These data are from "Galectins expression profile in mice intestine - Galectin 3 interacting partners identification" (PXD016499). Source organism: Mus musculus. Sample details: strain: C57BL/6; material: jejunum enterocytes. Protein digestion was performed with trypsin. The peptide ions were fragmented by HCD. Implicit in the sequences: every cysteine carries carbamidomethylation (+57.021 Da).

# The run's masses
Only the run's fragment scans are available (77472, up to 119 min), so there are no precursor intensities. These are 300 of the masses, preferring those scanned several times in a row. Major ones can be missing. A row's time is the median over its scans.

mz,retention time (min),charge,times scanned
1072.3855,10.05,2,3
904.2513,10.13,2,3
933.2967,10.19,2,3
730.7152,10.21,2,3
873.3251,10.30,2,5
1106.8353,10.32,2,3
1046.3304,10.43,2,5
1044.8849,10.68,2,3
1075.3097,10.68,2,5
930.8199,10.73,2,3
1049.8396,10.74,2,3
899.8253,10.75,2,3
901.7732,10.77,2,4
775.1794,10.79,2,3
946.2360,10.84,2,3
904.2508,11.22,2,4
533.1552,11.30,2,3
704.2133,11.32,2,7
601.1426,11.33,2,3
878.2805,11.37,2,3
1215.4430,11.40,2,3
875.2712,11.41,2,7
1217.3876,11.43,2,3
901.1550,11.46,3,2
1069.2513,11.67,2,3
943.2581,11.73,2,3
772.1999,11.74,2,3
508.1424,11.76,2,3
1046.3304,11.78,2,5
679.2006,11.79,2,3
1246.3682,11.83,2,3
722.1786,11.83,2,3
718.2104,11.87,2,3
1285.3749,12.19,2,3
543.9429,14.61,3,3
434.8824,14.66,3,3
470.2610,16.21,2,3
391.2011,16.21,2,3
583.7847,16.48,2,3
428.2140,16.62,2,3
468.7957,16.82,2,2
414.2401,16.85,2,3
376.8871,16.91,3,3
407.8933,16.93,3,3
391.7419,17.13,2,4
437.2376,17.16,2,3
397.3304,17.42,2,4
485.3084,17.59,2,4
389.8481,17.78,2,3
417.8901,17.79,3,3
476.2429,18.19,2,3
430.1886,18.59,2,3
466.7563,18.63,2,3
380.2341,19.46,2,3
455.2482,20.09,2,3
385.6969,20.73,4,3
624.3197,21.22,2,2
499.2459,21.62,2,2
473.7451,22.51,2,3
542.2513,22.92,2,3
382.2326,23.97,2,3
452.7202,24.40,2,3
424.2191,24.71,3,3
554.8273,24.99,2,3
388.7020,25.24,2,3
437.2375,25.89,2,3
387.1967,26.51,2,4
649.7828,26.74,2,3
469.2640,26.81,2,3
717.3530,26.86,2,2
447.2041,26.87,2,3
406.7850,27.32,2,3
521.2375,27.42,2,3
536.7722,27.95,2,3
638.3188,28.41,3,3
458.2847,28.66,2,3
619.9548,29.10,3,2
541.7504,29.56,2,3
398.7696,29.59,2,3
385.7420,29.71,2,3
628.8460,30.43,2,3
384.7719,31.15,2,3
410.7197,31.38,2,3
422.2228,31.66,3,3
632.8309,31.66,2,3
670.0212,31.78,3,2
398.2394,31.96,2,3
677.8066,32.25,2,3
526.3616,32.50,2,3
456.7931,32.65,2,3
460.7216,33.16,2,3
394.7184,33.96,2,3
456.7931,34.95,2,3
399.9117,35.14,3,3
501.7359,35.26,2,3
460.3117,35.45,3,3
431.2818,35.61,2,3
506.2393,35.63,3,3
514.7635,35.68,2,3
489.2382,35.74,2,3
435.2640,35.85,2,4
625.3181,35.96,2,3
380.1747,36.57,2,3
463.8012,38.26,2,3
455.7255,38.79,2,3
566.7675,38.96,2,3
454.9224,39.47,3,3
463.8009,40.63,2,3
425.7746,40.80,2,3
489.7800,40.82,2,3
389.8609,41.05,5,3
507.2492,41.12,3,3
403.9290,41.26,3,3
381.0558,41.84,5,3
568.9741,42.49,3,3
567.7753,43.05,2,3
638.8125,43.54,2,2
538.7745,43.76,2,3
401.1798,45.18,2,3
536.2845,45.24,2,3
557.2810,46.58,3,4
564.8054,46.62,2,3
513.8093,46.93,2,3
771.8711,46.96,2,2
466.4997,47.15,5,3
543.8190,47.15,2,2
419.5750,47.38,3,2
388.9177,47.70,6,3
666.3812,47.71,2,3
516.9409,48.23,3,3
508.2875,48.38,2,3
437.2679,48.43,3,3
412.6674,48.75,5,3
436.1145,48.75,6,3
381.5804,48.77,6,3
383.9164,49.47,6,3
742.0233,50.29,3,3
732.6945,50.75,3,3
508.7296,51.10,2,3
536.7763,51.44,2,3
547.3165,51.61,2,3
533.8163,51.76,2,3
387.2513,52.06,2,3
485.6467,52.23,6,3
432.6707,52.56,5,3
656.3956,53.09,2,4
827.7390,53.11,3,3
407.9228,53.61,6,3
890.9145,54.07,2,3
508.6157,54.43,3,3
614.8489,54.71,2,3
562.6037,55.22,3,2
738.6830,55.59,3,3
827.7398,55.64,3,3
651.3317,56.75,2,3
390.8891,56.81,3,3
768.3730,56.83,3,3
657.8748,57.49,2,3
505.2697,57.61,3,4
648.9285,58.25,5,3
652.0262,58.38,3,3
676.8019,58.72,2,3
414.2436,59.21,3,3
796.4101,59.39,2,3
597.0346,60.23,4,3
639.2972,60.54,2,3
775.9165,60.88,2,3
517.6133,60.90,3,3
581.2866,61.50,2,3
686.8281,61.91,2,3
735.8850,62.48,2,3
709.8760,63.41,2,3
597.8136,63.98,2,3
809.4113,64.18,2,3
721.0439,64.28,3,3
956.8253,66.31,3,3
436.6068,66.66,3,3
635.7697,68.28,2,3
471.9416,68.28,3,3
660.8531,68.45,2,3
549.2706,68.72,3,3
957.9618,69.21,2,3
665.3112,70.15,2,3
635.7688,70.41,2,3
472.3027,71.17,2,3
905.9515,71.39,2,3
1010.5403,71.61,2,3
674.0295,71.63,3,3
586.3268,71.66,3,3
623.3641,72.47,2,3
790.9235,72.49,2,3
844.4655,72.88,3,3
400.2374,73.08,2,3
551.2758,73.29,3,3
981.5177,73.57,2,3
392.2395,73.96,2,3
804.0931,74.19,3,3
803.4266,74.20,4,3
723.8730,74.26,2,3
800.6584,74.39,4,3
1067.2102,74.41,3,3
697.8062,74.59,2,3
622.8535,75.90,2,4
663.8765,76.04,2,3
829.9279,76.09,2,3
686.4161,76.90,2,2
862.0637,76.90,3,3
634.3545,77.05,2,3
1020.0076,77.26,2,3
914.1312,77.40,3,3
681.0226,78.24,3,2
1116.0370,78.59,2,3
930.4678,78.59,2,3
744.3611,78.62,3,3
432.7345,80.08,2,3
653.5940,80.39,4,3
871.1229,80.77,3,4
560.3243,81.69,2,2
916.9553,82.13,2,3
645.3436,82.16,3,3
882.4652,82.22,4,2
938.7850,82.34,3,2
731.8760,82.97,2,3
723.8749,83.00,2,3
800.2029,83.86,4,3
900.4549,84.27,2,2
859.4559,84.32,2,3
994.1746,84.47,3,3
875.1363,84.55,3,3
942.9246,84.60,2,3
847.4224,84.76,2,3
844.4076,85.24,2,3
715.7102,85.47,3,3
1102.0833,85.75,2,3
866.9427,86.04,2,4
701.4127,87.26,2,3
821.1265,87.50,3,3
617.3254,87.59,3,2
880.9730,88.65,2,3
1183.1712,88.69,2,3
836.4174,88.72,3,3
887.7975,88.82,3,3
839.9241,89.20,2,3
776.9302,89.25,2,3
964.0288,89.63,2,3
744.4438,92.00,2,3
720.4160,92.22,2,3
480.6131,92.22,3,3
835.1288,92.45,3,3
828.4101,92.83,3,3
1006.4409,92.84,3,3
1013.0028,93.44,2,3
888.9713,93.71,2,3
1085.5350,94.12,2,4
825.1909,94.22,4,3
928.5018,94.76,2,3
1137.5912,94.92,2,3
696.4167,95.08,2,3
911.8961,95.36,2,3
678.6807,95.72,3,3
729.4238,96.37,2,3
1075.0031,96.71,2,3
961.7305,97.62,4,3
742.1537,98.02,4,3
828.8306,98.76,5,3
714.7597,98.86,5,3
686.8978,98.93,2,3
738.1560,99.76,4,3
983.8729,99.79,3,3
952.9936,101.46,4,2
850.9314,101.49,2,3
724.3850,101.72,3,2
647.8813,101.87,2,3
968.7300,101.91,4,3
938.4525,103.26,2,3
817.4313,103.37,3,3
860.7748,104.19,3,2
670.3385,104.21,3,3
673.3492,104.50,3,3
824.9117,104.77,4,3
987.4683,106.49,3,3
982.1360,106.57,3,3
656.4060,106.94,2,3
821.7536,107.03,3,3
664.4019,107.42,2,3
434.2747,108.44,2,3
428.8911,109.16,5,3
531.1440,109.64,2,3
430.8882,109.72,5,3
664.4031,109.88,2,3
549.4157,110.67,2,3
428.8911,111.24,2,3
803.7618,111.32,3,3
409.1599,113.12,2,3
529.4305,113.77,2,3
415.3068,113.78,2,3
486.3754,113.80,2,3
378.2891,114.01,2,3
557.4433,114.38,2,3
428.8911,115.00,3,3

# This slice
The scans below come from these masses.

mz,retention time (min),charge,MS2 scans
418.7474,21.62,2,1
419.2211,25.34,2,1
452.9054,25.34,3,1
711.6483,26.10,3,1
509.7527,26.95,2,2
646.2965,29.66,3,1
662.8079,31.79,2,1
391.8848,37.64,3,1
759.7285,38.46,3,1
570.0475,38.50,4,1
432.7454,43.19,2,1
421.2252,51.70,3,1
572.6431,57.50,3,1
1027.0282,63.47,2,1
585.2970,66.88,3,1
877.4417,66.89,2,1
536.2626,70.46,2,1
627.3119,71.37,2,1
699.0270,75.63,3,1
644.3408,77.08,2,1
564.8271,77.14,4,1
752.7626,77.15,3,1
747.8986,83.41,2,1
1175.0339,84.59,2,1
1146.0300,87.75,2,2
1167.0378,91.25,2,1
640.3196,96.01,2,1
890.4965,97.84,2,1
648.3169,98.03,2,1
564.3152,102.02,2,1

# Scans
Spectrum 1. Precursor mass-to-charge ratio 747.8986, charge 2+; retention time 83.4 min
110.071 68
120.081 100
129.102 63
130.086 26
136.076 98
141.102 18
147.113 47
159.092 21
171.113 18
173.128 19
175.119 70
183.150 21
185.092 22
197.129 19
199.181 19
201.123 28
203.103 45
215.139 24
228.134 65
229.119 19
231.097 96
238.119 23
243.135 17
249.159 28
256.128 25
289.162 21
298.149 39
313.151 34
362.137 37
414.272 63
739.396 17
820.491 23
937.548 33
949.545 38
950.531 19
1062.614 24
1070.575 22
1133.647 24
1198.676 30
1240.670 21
Matched peaks: y1 147.113, y7 820.491, y9 1062.614, y10 1133.647, b2 231.097, b3 362.137, y1-H2O 129.102, y1-NH3 130.086, a2 203.103, immonium F 120.081
Proposed peptide: TEMALEATQLFLK, near certain, 99%

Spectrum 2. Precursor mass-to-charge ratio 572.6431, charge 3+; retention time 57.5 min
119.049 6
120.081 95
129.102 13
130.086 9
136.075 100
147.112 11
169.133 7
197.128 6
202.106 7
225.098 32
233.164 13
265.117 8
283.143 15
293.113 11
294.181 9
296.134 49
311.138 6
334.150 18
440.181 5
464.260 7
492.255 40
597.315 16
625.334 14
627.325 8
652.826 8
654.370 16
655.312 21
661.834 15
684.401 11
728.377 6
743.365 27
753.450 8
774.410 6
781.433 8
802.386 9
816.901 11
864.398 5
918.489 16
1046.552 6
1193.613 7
Matched peaks: no ion series assigned
Proposed peptide: none found

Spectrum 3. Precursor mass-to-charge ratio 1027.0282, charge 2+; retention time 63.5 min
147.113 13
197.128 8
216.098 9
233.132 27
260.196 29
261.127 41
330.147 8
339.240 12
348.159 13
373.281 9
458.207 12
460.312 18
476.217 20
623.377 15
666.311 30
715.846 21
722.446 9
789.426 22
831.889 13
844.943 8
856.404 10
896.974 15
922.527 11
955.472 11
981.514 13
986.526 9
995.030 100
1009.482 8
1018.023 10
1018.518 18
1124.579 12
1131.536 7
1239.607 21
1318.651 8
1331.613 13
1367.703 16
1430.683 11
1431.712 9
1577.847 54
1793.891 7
Matched peaks: y1 147.113, y2 260.196, y3 373.281, y4 460.312, y5 623.377, y6 722.446, y8 922.527, y10 1124.579, y11 1239.607, y12 1367.703, y14 1577.847, y14++ 789.426, y16++ 896.974, b2 261.127, b3 348.159, b4 476.217, b10 1131.536, b12 1331.613, b12++ 666.311, b13 1430.683, b13++ 715.846, y15-NH3++ 844.943, b2-CH4SO 197.128, b3-H2O 330.147, b4-H2O 458.207, b15-H2O++ 831.889, a2 233.132, precursor-CH4SO++ 995.030, precursor-H2O++ 1018.023, precursor-NH3++ 1018.518, internal-SQ 216.098, internal-PLK 339.240
Proposed peptide: M[Oxidation]LSQPLKDSDAEVYSIIK, near certain, 99%

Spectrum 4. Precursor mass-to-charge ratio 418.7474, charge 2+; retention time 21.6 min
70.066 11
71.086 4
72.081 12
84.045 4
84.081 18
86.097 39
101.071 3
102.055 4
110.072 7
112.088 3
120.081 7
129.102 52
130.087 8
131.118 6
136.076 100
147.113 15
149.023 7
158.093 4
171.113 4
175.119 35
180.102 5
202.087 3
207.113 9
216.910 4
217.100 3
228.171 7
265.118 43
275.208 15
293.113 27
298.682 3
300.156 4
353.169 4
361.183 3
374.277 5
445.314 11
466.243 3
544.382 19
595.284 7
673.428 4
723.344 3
Matched peaks: y1 147.113, y2 275.208, y3 374.277, y4 445.314, y5 544.382, y6 673.428, b2 293.113, y1-H2O 129.102, y1-NH3 130.087, a2 265.118, internal-VA 171.113, internal-VK 228.171, internal-EVA 300.156, immonium V 72.081, immonium E-H2O 84.045, immonium K-NH3 84.081, immonium E 102.055, immonium Y 136.076
Proposed peptide: YEVAVKK, near certain, 99%

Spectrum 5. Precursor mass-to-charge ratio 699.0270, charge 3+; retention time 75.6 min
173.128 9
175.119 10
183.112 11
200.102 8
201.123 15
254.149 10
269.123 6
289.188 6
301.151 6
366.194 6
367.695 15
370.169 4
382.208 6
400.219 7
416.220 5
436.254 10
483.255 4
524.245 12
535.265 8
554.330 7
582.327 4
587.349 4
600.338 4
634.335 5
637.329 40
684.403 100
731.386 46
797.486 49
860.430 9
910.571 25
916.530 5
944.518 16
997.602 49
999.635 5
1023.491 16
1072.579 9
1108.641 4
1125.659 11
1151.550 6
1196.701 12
Matched peaks: y1 175.119, y4 535.265, y5 634.335, y6 731.386, y6++ 366.194, y7 860.430, y8 1023.491, y9 1151.550, b4 524.245, b5 637.329, b6++ 367.695, b7++ 416.220, b8 944.518, b9 1072.579, a8 916.530, internal-PPIQ 436.254
Proposed peptide: [Delta:H(2)C(2)]-ERPDLPPIQYEPVLCSR, toss-up, 55% / another sequence or form, toss-up, 45%

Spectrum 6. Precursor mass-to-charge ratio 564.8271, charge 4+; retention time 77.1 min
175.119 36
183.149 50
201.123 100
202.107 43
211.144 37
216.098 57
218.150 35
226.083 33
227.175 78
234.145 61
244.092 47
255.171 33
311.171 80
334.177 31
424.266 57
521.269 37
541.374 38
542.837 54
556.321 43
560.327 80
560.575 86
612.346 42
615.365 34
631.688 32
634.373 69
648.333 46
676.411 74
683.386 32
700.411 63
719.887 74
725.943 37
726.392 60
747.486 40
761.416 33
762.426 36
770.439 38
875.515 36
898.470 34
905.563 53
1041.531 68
Matched peaks: y2 234.145, y5 612.346, y6 726.392, y9 1041.531, y9++ 521.269, y16+++ 615.365, y17+++ 634.373, b3-NH3 226.083, b8-NH3 762.426, b9-NH3 875.515, b11-H2O++ 542.837, b14-H2O++ 700.411, precursor-H2O++++ 560.327, precursor-NH3++++ 560.575, internal-GPIR 424.266
Proposed peptide: QGGLGPIRIPLLSDLNHQISK, very likely, 90%

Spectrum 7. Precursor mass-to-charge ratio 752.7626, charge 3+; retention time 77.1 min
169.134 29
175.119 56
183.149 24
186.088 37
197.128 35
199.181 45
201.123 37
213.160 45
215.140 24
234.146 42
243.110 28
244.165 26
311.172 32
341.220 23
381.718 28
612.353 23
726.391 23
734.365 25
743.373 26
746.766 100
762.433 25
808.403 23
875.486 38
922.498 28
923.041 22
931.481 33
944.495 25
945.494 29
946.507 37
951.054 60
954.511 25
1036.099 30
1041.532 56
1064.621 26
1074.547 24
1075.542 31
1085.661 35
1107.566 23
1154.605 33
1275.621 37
Same neutral mass as scan 6, in a different charge state and at about the same time. The peaks in common include scan 6's y2, y5, y6 and y9.
Matched peaks: y2 234.146, y5 612.353, y6 726.391, y8 954.511, y9 1041.532, y10 1154.605, y17++ 951.054, y19++ 1036.099, y20++ 1064.621, b2 186.088, b3 243.110, b8-NH3 762.433, b8-NH3++ 381.718, b11-NH3 1085.661, precursor-H2O+++ 746.766, internal-LS 201.123
Proposed peptide: QGGLGPIRIPLLSDLNHQISK, near certain, 99%

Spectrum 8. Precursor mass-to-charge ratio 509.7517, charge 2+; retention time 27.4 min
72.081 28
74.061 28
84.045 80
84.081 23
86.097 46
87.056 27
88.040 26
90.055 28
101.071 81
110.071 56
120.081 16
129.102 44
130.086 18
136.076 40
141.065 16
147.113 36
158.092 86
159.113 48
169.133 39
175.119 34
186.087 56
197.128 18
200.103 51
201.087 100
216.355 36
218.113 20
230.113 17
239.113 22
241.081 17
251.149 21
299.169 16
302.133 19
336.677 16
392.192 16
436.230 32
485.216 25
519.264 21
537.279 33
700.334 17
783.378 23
Matched peaks: y1 90.055, y2 218.113, b2 186.087, b3 299.169, b4 436.230, b5 537.279, b6 700.334, y2-H2O 200.103, y2-NH3 201.087, y3-NH3 302.133, b5-H2O 519.264, b7-H2O 783.378, b7-H2O++ 392.192, a1 87.056, a2 158.092, internal-TQ 230.113, internal-HT 239.113, internal-IH 251.149, immonium T 74.061, immonium Q-NH3 84.045, immonium L/I 86.097, immonium Q 101.071, immonium H 110.071, immonium Y 136.076
Proposed peptide: NAIHTYTQA, near certain, 99%

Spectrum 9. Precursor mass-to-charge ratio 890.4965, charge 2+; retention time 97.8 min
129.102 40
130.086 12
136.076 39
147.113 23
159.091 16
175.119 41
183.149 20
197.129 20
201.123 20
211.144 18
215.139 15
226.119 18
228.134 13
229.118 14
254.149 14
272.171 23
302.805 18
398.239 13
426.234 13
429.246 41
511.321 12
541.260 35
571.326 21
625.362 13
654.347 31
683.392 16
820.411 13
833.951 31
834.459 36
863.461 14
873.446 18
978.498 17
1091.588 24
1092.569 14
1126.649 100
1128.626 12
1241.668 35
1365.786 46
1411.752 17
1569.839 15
Matched peaks: y1 175.119, y10 1126.649, y11 1241.668, y13 1411.752, y15 1569.839, y16++ 833.951, b2 211.144, b5 426.234, b7 654.347, a2 183.149, a5 398.239, internal-PGTGID 541.260, y16++ isotope 834.459
Proposed peptide: LPGTGIDPEVLLSEAIR, very likely, 90%

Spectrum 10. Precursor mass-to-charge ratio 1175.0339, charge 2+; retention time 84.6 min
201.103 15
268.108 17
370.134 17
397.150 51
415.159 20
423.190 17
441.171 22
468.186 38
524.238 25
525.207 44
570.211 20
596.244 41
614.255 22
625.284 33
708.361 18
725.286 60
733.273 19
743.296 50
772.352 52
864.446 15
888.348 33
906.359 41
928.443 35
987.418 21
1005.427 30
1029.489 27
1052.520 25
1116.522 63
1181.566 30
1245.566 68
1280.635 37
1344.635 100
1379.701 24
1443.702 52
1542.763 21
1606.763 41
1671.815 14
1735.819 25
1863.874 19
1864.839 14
Matched peaks: y3 423.190, y4 524.238, y5 625.284, y6 772.352, y8 928.443, y9 1029.489, y10 1116.522, y11 1245.566, y12 1344.635, y13 1443.702, y14 1606.763, y15 1735.819, y17 1863.874, b3 415.159, b6 614.255, b7 743.296, b8 906.359, b9 1005.427, y8-CH4SO 864.446, y10-CH4SO 1052.520, y11-CH4SO 1181.566, y12-CH4SO 1280.635, y13-CH4SO 1379.701, y14-CH4SO 1542.763, y15-CH4SO 1671.815, b2-H2O 268.108, b3-H2O 397.150, b4-H2O 468.186, b5-H2O 525.207, b6-H2O 596.244, b7-H2O 725.286, b8-H2O 888.348, b9-H2O 987.418, a1 201.103
Proposed peptide: [Acetyl]-WGEAGAEYVVESTGVFTTM[Oxidation]EK, likely, 65% / another sequence or form, long shot, 35%

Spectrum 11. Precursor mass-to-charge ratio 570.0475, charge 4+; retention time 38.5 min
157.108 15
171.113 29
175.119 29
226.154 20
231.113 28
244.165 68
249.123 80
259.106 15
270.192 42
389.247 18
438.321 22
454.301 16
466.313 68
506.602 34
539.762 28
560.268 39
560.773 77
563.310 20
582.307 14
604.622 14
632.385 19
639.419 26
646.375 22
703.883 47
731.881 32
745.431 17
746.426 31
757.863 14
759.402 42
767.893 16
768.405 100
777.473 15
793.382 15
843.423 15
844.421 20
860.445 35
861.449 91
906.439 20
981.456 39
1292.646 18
Matched peaks: y6 745.431, y13++ 757.863, y14++ 793.382, y16++ 906.439, y16+++ 604.622, b2 270.192, b4 466.313, b3-H2O++ 175.119, b7-NH3 746.426
Proposed peptide: RLPVPEAGSHEEETELVKEK, very likely, 90%

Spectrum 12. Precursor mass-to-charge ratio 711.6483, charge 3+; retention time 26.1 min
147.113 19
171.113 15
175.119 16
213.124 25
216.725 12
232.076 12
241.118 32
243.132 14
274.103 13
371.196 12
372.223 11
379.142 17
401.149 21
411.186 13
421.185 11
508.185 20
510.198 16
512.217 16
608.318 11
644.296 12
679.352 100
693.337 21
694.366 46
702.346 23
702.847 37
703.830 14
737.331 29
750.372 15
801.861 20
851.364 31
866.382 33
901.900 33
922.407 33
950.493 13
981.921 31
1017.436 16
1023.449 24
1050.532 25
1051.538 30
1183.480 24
Matched peaks: y1 147.113, y11++ 644.296, y13++ 801.861, y14++ 866.382, y15++ 901.900, y16++ 981.921, y17++ 1017.436, b2 171.113
Proposed peptide: VACAEEWQESRTEGEHSK, very likely, 90%

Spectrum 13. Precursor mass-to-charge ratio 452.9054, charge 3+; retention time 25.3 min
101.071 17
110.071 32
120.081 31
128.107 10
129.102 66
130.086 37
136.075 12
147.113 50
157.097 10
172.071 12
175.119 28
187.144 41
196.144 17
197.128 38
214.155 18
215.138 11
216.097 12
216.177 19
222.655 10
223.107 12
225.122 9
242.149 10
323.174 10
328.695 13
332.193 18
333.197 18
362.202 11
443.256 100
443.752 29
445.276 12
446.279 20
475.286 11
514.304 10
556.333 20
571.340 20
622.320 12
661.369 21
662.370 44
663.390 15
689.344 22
Matched peaks: y1 147.113, y4 514.304, y1-H2O 129.102, y1-NH3 130.086, immonium Q 101.071, immonium H 110.071, immonium F 120.081
Proposed peptide: TTLHFDQPNRK, toss-up, 60% / another sequence or form, toss-up, 40%

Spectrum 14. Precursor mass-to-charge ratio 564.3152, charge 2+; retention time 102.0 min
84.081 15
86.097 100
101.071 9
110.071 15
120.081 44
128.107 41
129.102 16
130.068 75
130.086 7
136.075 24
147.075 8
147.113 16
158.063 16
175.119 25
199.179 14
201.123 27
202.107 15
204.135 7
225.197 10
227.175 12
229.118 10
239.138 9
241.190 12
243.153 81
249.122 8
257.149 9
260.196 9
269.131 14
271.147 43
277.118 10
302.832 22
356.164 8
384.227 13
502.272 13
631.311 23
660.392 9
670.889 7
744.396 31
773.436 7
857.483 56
Matched peaks: y1 175.119, y4 502.272, y5 631.311, y6 744.396, y7 857.483, b1 158.063, b2 271.147, b3 384.227, a1 130.068, a2 243.153, internal-IL-CO 199.179, internal-EV-CO 201.123, internal-IL 227.175, internal-EV 229.118, immonium L/I 86.097
Proposed peptide: [Delta:H(2)C(2)]-MILLEVNNR, very likely, 85% / another sequence or form, long shot, 15%

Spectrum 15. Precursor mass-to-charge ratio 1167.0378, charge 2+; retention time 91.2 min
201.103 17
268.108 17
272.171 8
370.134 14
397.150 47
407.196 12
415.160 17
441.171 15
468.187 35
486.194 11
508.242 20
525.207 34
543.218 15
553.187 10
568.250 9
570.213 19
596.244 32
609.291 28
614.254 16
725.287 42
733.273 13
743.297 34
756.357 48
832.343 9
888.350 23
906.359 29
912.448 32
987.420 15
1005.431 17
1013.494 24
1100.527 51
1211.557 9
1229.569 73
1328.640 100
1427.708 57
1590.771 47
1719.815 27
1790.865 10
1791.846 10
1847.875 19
Matched peaks: y3 407.196, y4 508.242, y5 609.291, y6 756.357, y8 912.448, y9 1013.494, y10 1100.527, y11 1229.569, y12 1328.640, y13 1427.708, y14 1590.771, y15 1719.815, y16 1790.865, y17 1847.875, b3 415.160, b4 486.194, b5 543.218, b6 614.254, b7 743.297, b8 906.359, b9 1005.431, y11-H2O 1211.557, b2-H2O 268.108, b3-H2O 397.150, b4-H2O 468.187, b5-H2O 525.207, b6-H2O 596.244, b7-H2O 725.287, b8-H2O 888.350, b9-H2O 987.420, a1 201.103
Proposed peptide: [Acetyl]-WGEAGAEYVVESTGVFTTMEK, toss-up, 50% / another sequence or form, toss-up, 50%

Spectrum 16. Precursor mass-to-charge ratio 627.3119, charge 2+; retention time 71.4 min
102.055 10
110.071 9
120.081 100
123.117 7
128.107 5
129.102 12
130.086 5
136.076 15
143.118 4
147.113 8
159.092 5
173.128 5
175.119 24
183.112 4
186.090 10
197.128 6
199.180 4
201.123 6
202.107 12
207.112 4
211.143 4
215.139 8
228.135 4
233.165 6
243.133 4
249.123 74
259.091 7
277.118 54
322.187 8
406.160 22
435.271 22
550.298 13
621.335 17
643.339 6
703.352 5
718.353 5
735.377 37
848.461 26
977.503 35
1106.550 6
Matched peaks: y1 175.119, y2 322.187, y3 435.271, y4 550.298, y5 621.335, y6 735.377, y7 848.461, y8 977.503, y9 1106.550, b2 277.118, b3 406.160, y6-NH3 718.353, a2 249.123, internal-EL-CO 215.139, internal-LN 228.135, internal-EL 243.133, internal-EE 259.091, immonium E 102.055, immonium F 120.081
Proposed peptide: FEELNADLFR, near certain, 99%

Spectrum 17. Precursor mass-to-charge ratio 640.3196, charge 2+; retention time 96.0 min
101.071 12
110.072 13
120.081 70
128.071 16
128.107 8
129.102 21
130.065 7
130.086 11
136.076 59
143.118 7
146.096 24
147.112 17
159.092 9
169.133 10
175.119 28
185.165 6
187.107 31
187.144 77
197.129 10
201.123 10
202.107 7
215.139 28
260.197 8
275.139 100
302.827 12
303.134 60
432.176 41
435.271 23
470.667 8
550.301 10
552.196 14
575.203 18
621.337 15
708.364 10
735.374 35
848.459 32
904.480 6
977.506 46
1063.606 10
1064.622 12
Relative to scan 16, the neutral mass is about 26.02 Da heavier. Recurring here: that scan's y1, y3, y4, y5, y6, y7 and y8. Shifted by that mass: scan 16's b2 to 303.134, b3 to 432.176.
Matched peaks: y1 175.119, y3 435.271, y4 550.301, y5 621.337, y6 735.374, y7 848.459, y8 977.506, b2 303.134, b3 432.176, a1 146.096, a2 275.139, immonium F 120.081
Proposed peptide: [Delta:H(2)C(2)]-FEELNADLFR, very likely, 85% / another sequence or form, long shot, 15%

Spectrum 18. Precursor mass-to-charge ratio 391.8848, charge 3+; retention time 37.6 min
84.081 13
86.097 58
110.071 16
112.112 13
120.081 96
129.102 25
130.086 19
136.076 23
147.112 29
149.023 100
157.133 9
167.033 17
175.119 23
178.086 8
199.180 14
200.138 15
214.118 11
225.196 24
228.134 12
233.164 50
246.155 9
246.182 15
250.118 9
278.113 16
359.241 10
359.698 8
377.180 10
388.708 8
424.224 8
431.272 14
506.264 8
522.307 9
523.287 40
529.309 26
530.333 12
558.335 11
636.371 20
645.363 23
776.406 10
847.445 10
Matched peaks: y1 175.119, y2 246.155, y4 431.272, y6 645.363, y7 776.406, y7++ 388.708, y8 847.445, y8++ 424.224, b2 214.118, immonium K-NH3 84.081, immonium L/I 86.097
Proposed peptide: VNLAMDVGKAR, near certain, 99%

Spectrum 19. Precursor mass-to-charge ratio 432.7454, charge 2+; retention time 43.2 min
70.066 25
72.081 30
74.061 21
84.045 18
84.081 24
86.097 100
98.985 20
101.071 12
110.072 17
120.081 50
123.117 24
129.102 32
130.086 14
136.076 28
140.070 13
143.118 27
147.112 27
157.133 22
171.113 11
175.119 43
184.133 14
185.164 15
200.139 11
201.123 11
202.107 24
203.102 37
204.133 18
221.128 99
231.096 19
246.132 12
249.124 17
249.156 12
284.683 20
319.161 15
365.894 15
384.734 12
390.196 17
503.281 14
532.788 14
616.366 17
Matched peaks: y1 147.112, y3 390.196, y4 503.281, y5 616.366, b2 249.124, y1-H2O 129.102, y1-NH3 130.086, a1 74.061, a2 221.128, immonium E-H2O 84.045, immonium K-NH3 84.081, immonium L/I 86.097, immonium F 120.081
Proposed peptide: TFILNEK, very likely, 95%

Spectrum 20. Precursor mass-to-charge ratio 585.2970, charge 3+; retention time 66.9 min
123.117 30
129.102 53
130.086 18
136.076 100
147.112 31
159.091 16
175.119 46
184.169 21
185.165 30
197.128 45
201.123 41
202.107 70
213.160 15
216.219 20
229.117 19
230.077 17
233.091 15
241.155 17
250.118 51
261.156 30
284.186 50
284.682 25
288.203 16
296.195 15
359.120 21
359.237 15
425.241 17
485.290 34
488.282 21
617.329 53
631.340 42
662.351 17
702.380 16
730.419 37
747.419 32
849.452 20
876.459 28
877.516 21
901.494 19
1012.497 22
Matched peaks: y1 147.112, y2 261.156, y7 877.516, y1-H2O 129.102, y1-NH3 130.086, a2 250.118, internal-NDE 359.120, immonium Y 136.076
Proposed peptide: NYNDELQFLDKINK, toss-up, 60% / another sequence or form, toss-up, 40%

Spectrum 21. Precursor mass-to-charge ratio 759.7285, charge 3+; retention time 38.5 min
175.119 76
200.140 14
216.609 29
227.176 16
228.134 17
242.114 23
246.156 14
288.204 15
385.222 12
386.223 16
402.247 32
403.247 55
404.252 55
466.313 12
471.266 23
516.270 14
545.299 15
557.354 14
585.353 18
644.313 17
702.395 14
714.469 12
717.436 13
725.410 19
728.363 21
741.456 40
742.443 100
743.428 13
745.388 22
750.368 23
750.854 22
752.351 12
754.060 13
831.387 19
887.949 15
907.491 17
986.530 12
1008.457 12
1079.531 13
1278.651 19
Matched peaks: y3 404.252, b4 466.313, b9 907.491, b15++ 831.387, b16++ 887.949, b3-H2O++ 175.119, precursor-NH3+++ 754.060
Proposed peptide: RLPVPEAGSHEEETELVKEK, very likely, 90%

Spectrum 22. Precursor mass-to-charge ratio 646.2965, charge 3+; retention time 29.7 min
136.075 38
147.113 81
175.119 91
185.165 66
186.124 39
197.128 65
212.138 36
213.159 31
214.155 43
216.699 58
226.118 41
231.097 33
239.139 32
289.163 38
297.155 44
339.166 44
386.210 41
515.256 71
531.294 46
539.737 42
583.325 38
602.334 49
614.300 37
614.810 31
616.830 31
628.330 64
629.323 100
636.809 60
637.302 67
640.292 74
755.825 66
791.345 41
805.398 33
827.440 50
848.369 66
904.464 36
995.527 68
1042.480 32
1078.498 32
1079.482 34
Matched peaks: y1 147.113, y9 1042.480, y13++ 755.825, y14++ 791.345, y15++ 848.369, b3-NH3 339.166, a2 214.155, precursor-H2O+++ 640.292
Proposed peptide: QLNASDEHGKEESFSMK, very likely, 90%

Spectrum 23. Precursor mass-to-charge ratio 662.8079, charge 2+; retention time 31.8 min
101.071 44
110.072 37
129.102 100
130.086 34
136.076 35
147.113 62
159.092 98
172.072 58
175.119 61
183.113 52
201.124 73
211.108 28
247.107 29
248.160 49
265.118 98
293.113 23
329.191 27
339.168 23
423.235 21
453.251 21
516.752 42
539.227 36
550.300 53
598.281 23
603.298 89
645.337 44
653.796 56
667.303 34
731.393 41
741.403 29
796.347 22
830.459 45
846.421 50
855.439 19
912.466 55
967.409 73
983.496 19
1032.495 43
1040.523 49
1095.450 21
Matched peaks: y1 147.113, y2 248.160, y5 603.298, y6 731.393, y7 846.421, y8 1032.495, y8++ 516.752, y9++ 598.281, b2 293.113, b8++ 539.227, y1-H2O 129.102, y1-NH3 130.086, a2 265.118, precursor-H2O++ 653.796, immonium Y 136.076, immonium W 159.092
Proposed peptide: EYWDKPEETK, near certain, 99%
Another precursor seems to contribute: GNLGAGNGNLQGPR (2+), giving b2 172.072, y1 175.119, y3 329.191, y7 741.403, y8 855.439, y9 912.466, y10 983.496, y11 1040.523

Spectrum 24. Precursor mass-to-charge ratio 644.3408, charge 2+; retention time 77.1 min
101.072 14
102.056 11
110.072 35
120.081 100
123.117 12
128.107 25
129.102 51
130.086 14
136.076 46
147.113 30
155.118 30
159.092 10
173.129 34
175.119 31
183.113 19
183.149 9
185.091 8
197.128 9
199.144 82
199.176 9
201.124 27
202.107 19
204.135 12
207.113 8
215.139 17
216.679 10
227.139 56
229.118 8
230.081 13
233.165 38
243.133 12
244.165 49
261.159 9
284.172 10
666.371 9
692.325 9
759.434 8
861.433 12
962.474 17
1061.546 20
Matched peaks: y1 147.113, y2 284.172, y7 861.433, y8 962.474, y9 1061.546, b2 227.139, y1-H2O 129.102, y1-NH3 130.086, a2 199.144, internal-VT-CO 173.129, internal-VT-H2O 183.113, internal-VT 201.124, internal-IE-CO 215.139, internal-IE 243.133, immonium E 102.056, immonium H 110.072, immonium F 120.081
Proposed peptide: [Delta:H(2)C(2)]-TVVTGIEMFHK, toss-up, 55% / another sequence or form, toss-up, 45%

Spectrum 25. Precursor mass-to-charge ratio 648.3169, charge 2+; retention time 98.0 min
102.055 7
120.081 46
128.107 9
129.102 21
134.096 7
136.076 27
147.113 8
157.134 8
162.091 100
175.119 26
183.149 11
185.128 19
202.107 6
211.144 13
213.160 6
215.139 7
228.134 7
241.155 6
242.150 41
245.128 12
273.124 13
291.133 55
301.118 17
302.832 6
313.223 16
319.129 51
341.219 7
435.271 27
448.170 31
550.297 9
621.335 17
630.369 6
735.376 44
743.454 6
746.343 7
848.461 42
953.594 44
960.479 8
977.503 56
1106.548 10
Compared with scan 16, the neutral mass is about 42.01 Da heavier. The peaks in common include that scan's y1, y3, y4, y5, y6, y7, y8 and y9. Moved by the same mass: that scan's b2 to 319.129, b3 to 448.170.
Matched peaks: y1 175.119, y3 435.271, y4 550.297, y5 621.335, y6 735.376, y7 848.461, y8 977.503, y9 1106.548, b2 319.129, b3 448.170, y8-NH3 960.479, b2-H2O 301.118, a1 162.091, a2 291.133, internal-LN 228.134, immonium E 102.055, immonium F 120.081
Proposed peptide: [Acetyl]-FEELNADLFR, likely, 80% / another sequence or form, long shot, 20%

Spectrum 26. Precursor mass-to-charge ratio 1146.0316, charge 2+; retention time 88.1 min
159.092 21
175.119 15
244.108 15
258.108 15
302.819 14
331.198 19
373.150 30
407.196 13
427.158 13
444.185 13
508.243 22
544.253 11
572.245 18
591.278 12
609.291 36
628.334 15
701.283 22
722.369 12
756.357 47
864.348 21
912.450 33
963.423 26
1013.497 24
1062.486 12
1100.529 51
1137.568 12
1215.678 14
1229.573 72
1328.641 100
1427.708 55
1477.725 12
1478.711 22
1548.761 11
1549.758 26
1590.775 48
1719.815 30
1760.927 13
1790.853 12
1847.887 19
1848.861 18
Matched peaks: y3 407.196, y4 508.243, y5 609.291, y6 756.357, y8 912.450, y9 1013.497, y10 1100.529, y11 1229.573, y12 1328.641, y13 1427.708, y14 1590.775, y15 1719.815, y16 1790.853, y17 1847.887, b2 244.108, b3 373.150, b4 444.185, b6 572.245, b7 701.283, b8 864.348, b9 963.423, b10 1062.486, y5-H2O 591.278, a6 544.253, internal-GEA 258.108, immonium W 159.092
Proposed peptide: WGEAGAEYVVESTGVFTTMEK, near certain, 99%

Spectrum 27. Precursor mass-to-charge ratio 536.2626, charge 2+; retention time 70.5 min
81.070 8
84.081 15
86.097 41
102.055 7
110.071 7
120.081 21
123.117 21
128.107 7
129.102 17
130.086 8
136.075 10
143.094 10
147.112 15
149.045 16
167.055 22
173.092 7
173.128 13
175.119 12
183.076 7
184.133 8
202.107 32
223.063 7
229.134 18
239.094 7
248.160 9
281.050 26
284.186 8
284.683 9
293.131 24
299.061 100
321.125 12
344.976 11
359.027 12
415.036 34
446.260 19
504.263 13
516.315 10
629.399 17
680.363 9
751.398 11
Matched peaks: y1 147.112, y2 248.160, y4 446.260, y6 680.363, y7 751.398, b2 321.125, y1-H2O 129.102, y1-NH3 130.086, a2 293.131, immonium K-NH3 84.081, immonium F 120.081
Proposed peptide: [Acetyl]-MFASFPTTK, very likely, 85% / another sequence or form, long shot, 15%

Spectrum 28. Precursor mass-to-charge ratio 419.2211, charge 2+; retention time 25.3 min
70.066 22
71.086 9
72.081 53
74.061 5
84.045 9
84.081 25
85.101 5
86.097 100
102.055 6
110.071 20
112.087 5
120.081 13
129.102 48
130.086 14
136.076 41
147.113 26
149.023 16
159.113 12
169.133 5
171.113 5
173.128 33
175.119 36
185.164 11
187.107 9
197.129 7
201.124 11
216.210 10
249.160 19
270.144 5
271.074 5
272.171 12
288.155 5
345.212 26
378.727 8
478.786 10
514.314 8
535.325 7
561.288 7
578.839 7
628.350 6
Matched peaks: y1 147.113, y3 345.212, y5 561.288, y1-H2O 129.102, y1-NH3 130.086, a2 249.160, immonium P 70.066, immonium T 74.061, immonium K-NH3 84.081, immonium L/I 86.097, immonium Y 136.076
Proposed peptide: IYTDPTK, very likely, 90%

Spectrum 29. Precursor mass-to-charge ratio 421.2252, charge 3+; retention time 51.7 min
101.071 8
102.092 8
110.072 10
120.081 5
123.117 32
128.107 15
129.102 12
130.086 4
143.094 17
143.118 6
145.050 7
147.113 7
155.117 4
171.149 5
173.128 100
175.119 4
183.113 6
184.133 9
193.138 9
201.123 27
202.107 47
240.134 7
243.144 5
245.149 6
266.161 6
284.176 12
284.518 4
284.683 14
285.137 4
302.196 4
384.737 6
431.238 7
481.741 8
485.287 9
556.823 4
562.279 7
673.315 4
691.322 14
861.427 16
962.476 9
Matched peaks: y1 147.113, y3 431.238, y4 562.279, y5 691.322, y7 861.427, y8 962.476, y8++ 481.741, b2 201.123, y1-H2O 129.102, y1-NH3 130.086, y2-H2O 266.161, y5-H2O 673.315, b2-H2O 183.113, a2 173.128, internal-FH 285.137, immonium H 110.072, immonium F 120.081
Proposed peptide: TVVTGIEMFHK, near certain, 99%

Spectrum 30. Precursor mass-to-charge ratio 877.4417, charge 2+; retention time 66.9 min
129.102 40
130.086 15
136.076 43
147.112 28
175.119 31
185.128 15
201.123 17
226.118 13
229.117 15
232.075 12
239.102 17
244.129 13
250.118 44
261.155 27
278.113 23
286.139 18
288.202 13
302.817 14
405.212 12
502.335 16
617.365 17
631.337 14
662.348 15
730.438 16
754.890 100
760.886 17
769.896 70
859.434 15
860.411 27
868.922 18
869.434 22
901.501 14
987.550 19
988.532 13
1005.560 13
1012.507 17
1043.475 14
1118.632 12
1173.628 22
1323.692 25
Matched peaks: y1 147.112, y2 261.155, y4 502.335, y5 617.365, y6 730.438, y8 1005.560, b2 278.113, y1-H2O 129.102, y1-NH3 130.086, y2-NH3 244.129, y8-H2O 987.550, y8-NH3 988.532, a2 250.118, precursor-NH3++ 868.922, immonium Y 136.076
Proposed peptide: NYNDELQFLDKINK, near certain, 99%

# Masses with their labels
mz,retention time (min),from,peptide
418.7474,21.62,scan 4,YEVAVKK
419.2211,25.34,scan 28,IYTDPTK
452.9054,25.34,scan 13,TTLHFDQPNRK (uncertain)
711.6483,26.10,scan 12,VACAEEWQESRTEGEHSK
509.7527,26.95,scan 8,NAIHTYTQA
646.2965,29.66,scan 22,QLNASDEHGKEESFSMK
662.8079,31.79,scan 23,EYWDKPEETK
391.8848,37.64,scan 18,VNLAMDVGKAR
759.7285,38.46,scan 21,RLPVPEAGSHEEETELVKEK
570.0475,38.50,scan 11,RLPVPEAGSHEEETELVKEK
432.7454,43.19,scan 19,TFILNEK
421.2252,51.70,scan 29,TVVTGIEMFHK
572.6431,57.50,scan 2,unknown
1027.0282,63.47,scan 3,M[Oxidation]LSQPLKDSDAEVYSIIK
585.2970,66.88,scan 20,NYNDELQFLDKINK (uncertain)
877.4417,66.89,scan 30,NYNDELQFLDKINK
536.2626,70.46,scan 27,[Acetyl]-MFASFPTTK
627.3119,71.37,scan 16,FEELNADLFR
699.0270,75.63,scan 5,[Delta:H(2)C(2)]-ERPDLPPIQYEPVLCSR (uncertain)
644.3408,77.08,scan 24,[Delta:H(2)C(2)]-TVVTGIEMFHK (uncertain)
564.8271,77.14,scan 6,QGGLGPIRIPLLSDLNHQISK
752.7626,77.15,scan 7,QGGLGPIRIPLLSDLNHQISK
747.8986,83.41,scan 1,TEMALEATQLFLK
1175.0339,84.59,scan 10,[Acetyl]-WGEAGAEYVVESTGVFTTM[Oxidation]EK (uncertain)
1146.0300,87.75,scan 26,WGEAGAEYVVESTGVFTTMEK
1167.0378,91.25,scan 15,[Acetyl]-WGEAGAEYVVESTGVFTTMEK (uncertain)
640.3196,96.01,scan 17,[Delta:H(2)C(2)]-FEELNADLFR
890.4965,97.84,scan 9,LPGTGIDPEVLLSEAIR
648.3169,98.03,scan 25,[Acetyl]-FEELNADLFR (uncertain)
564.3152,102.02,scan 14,[Delta:H(2)C(2)]-MILLEVNNR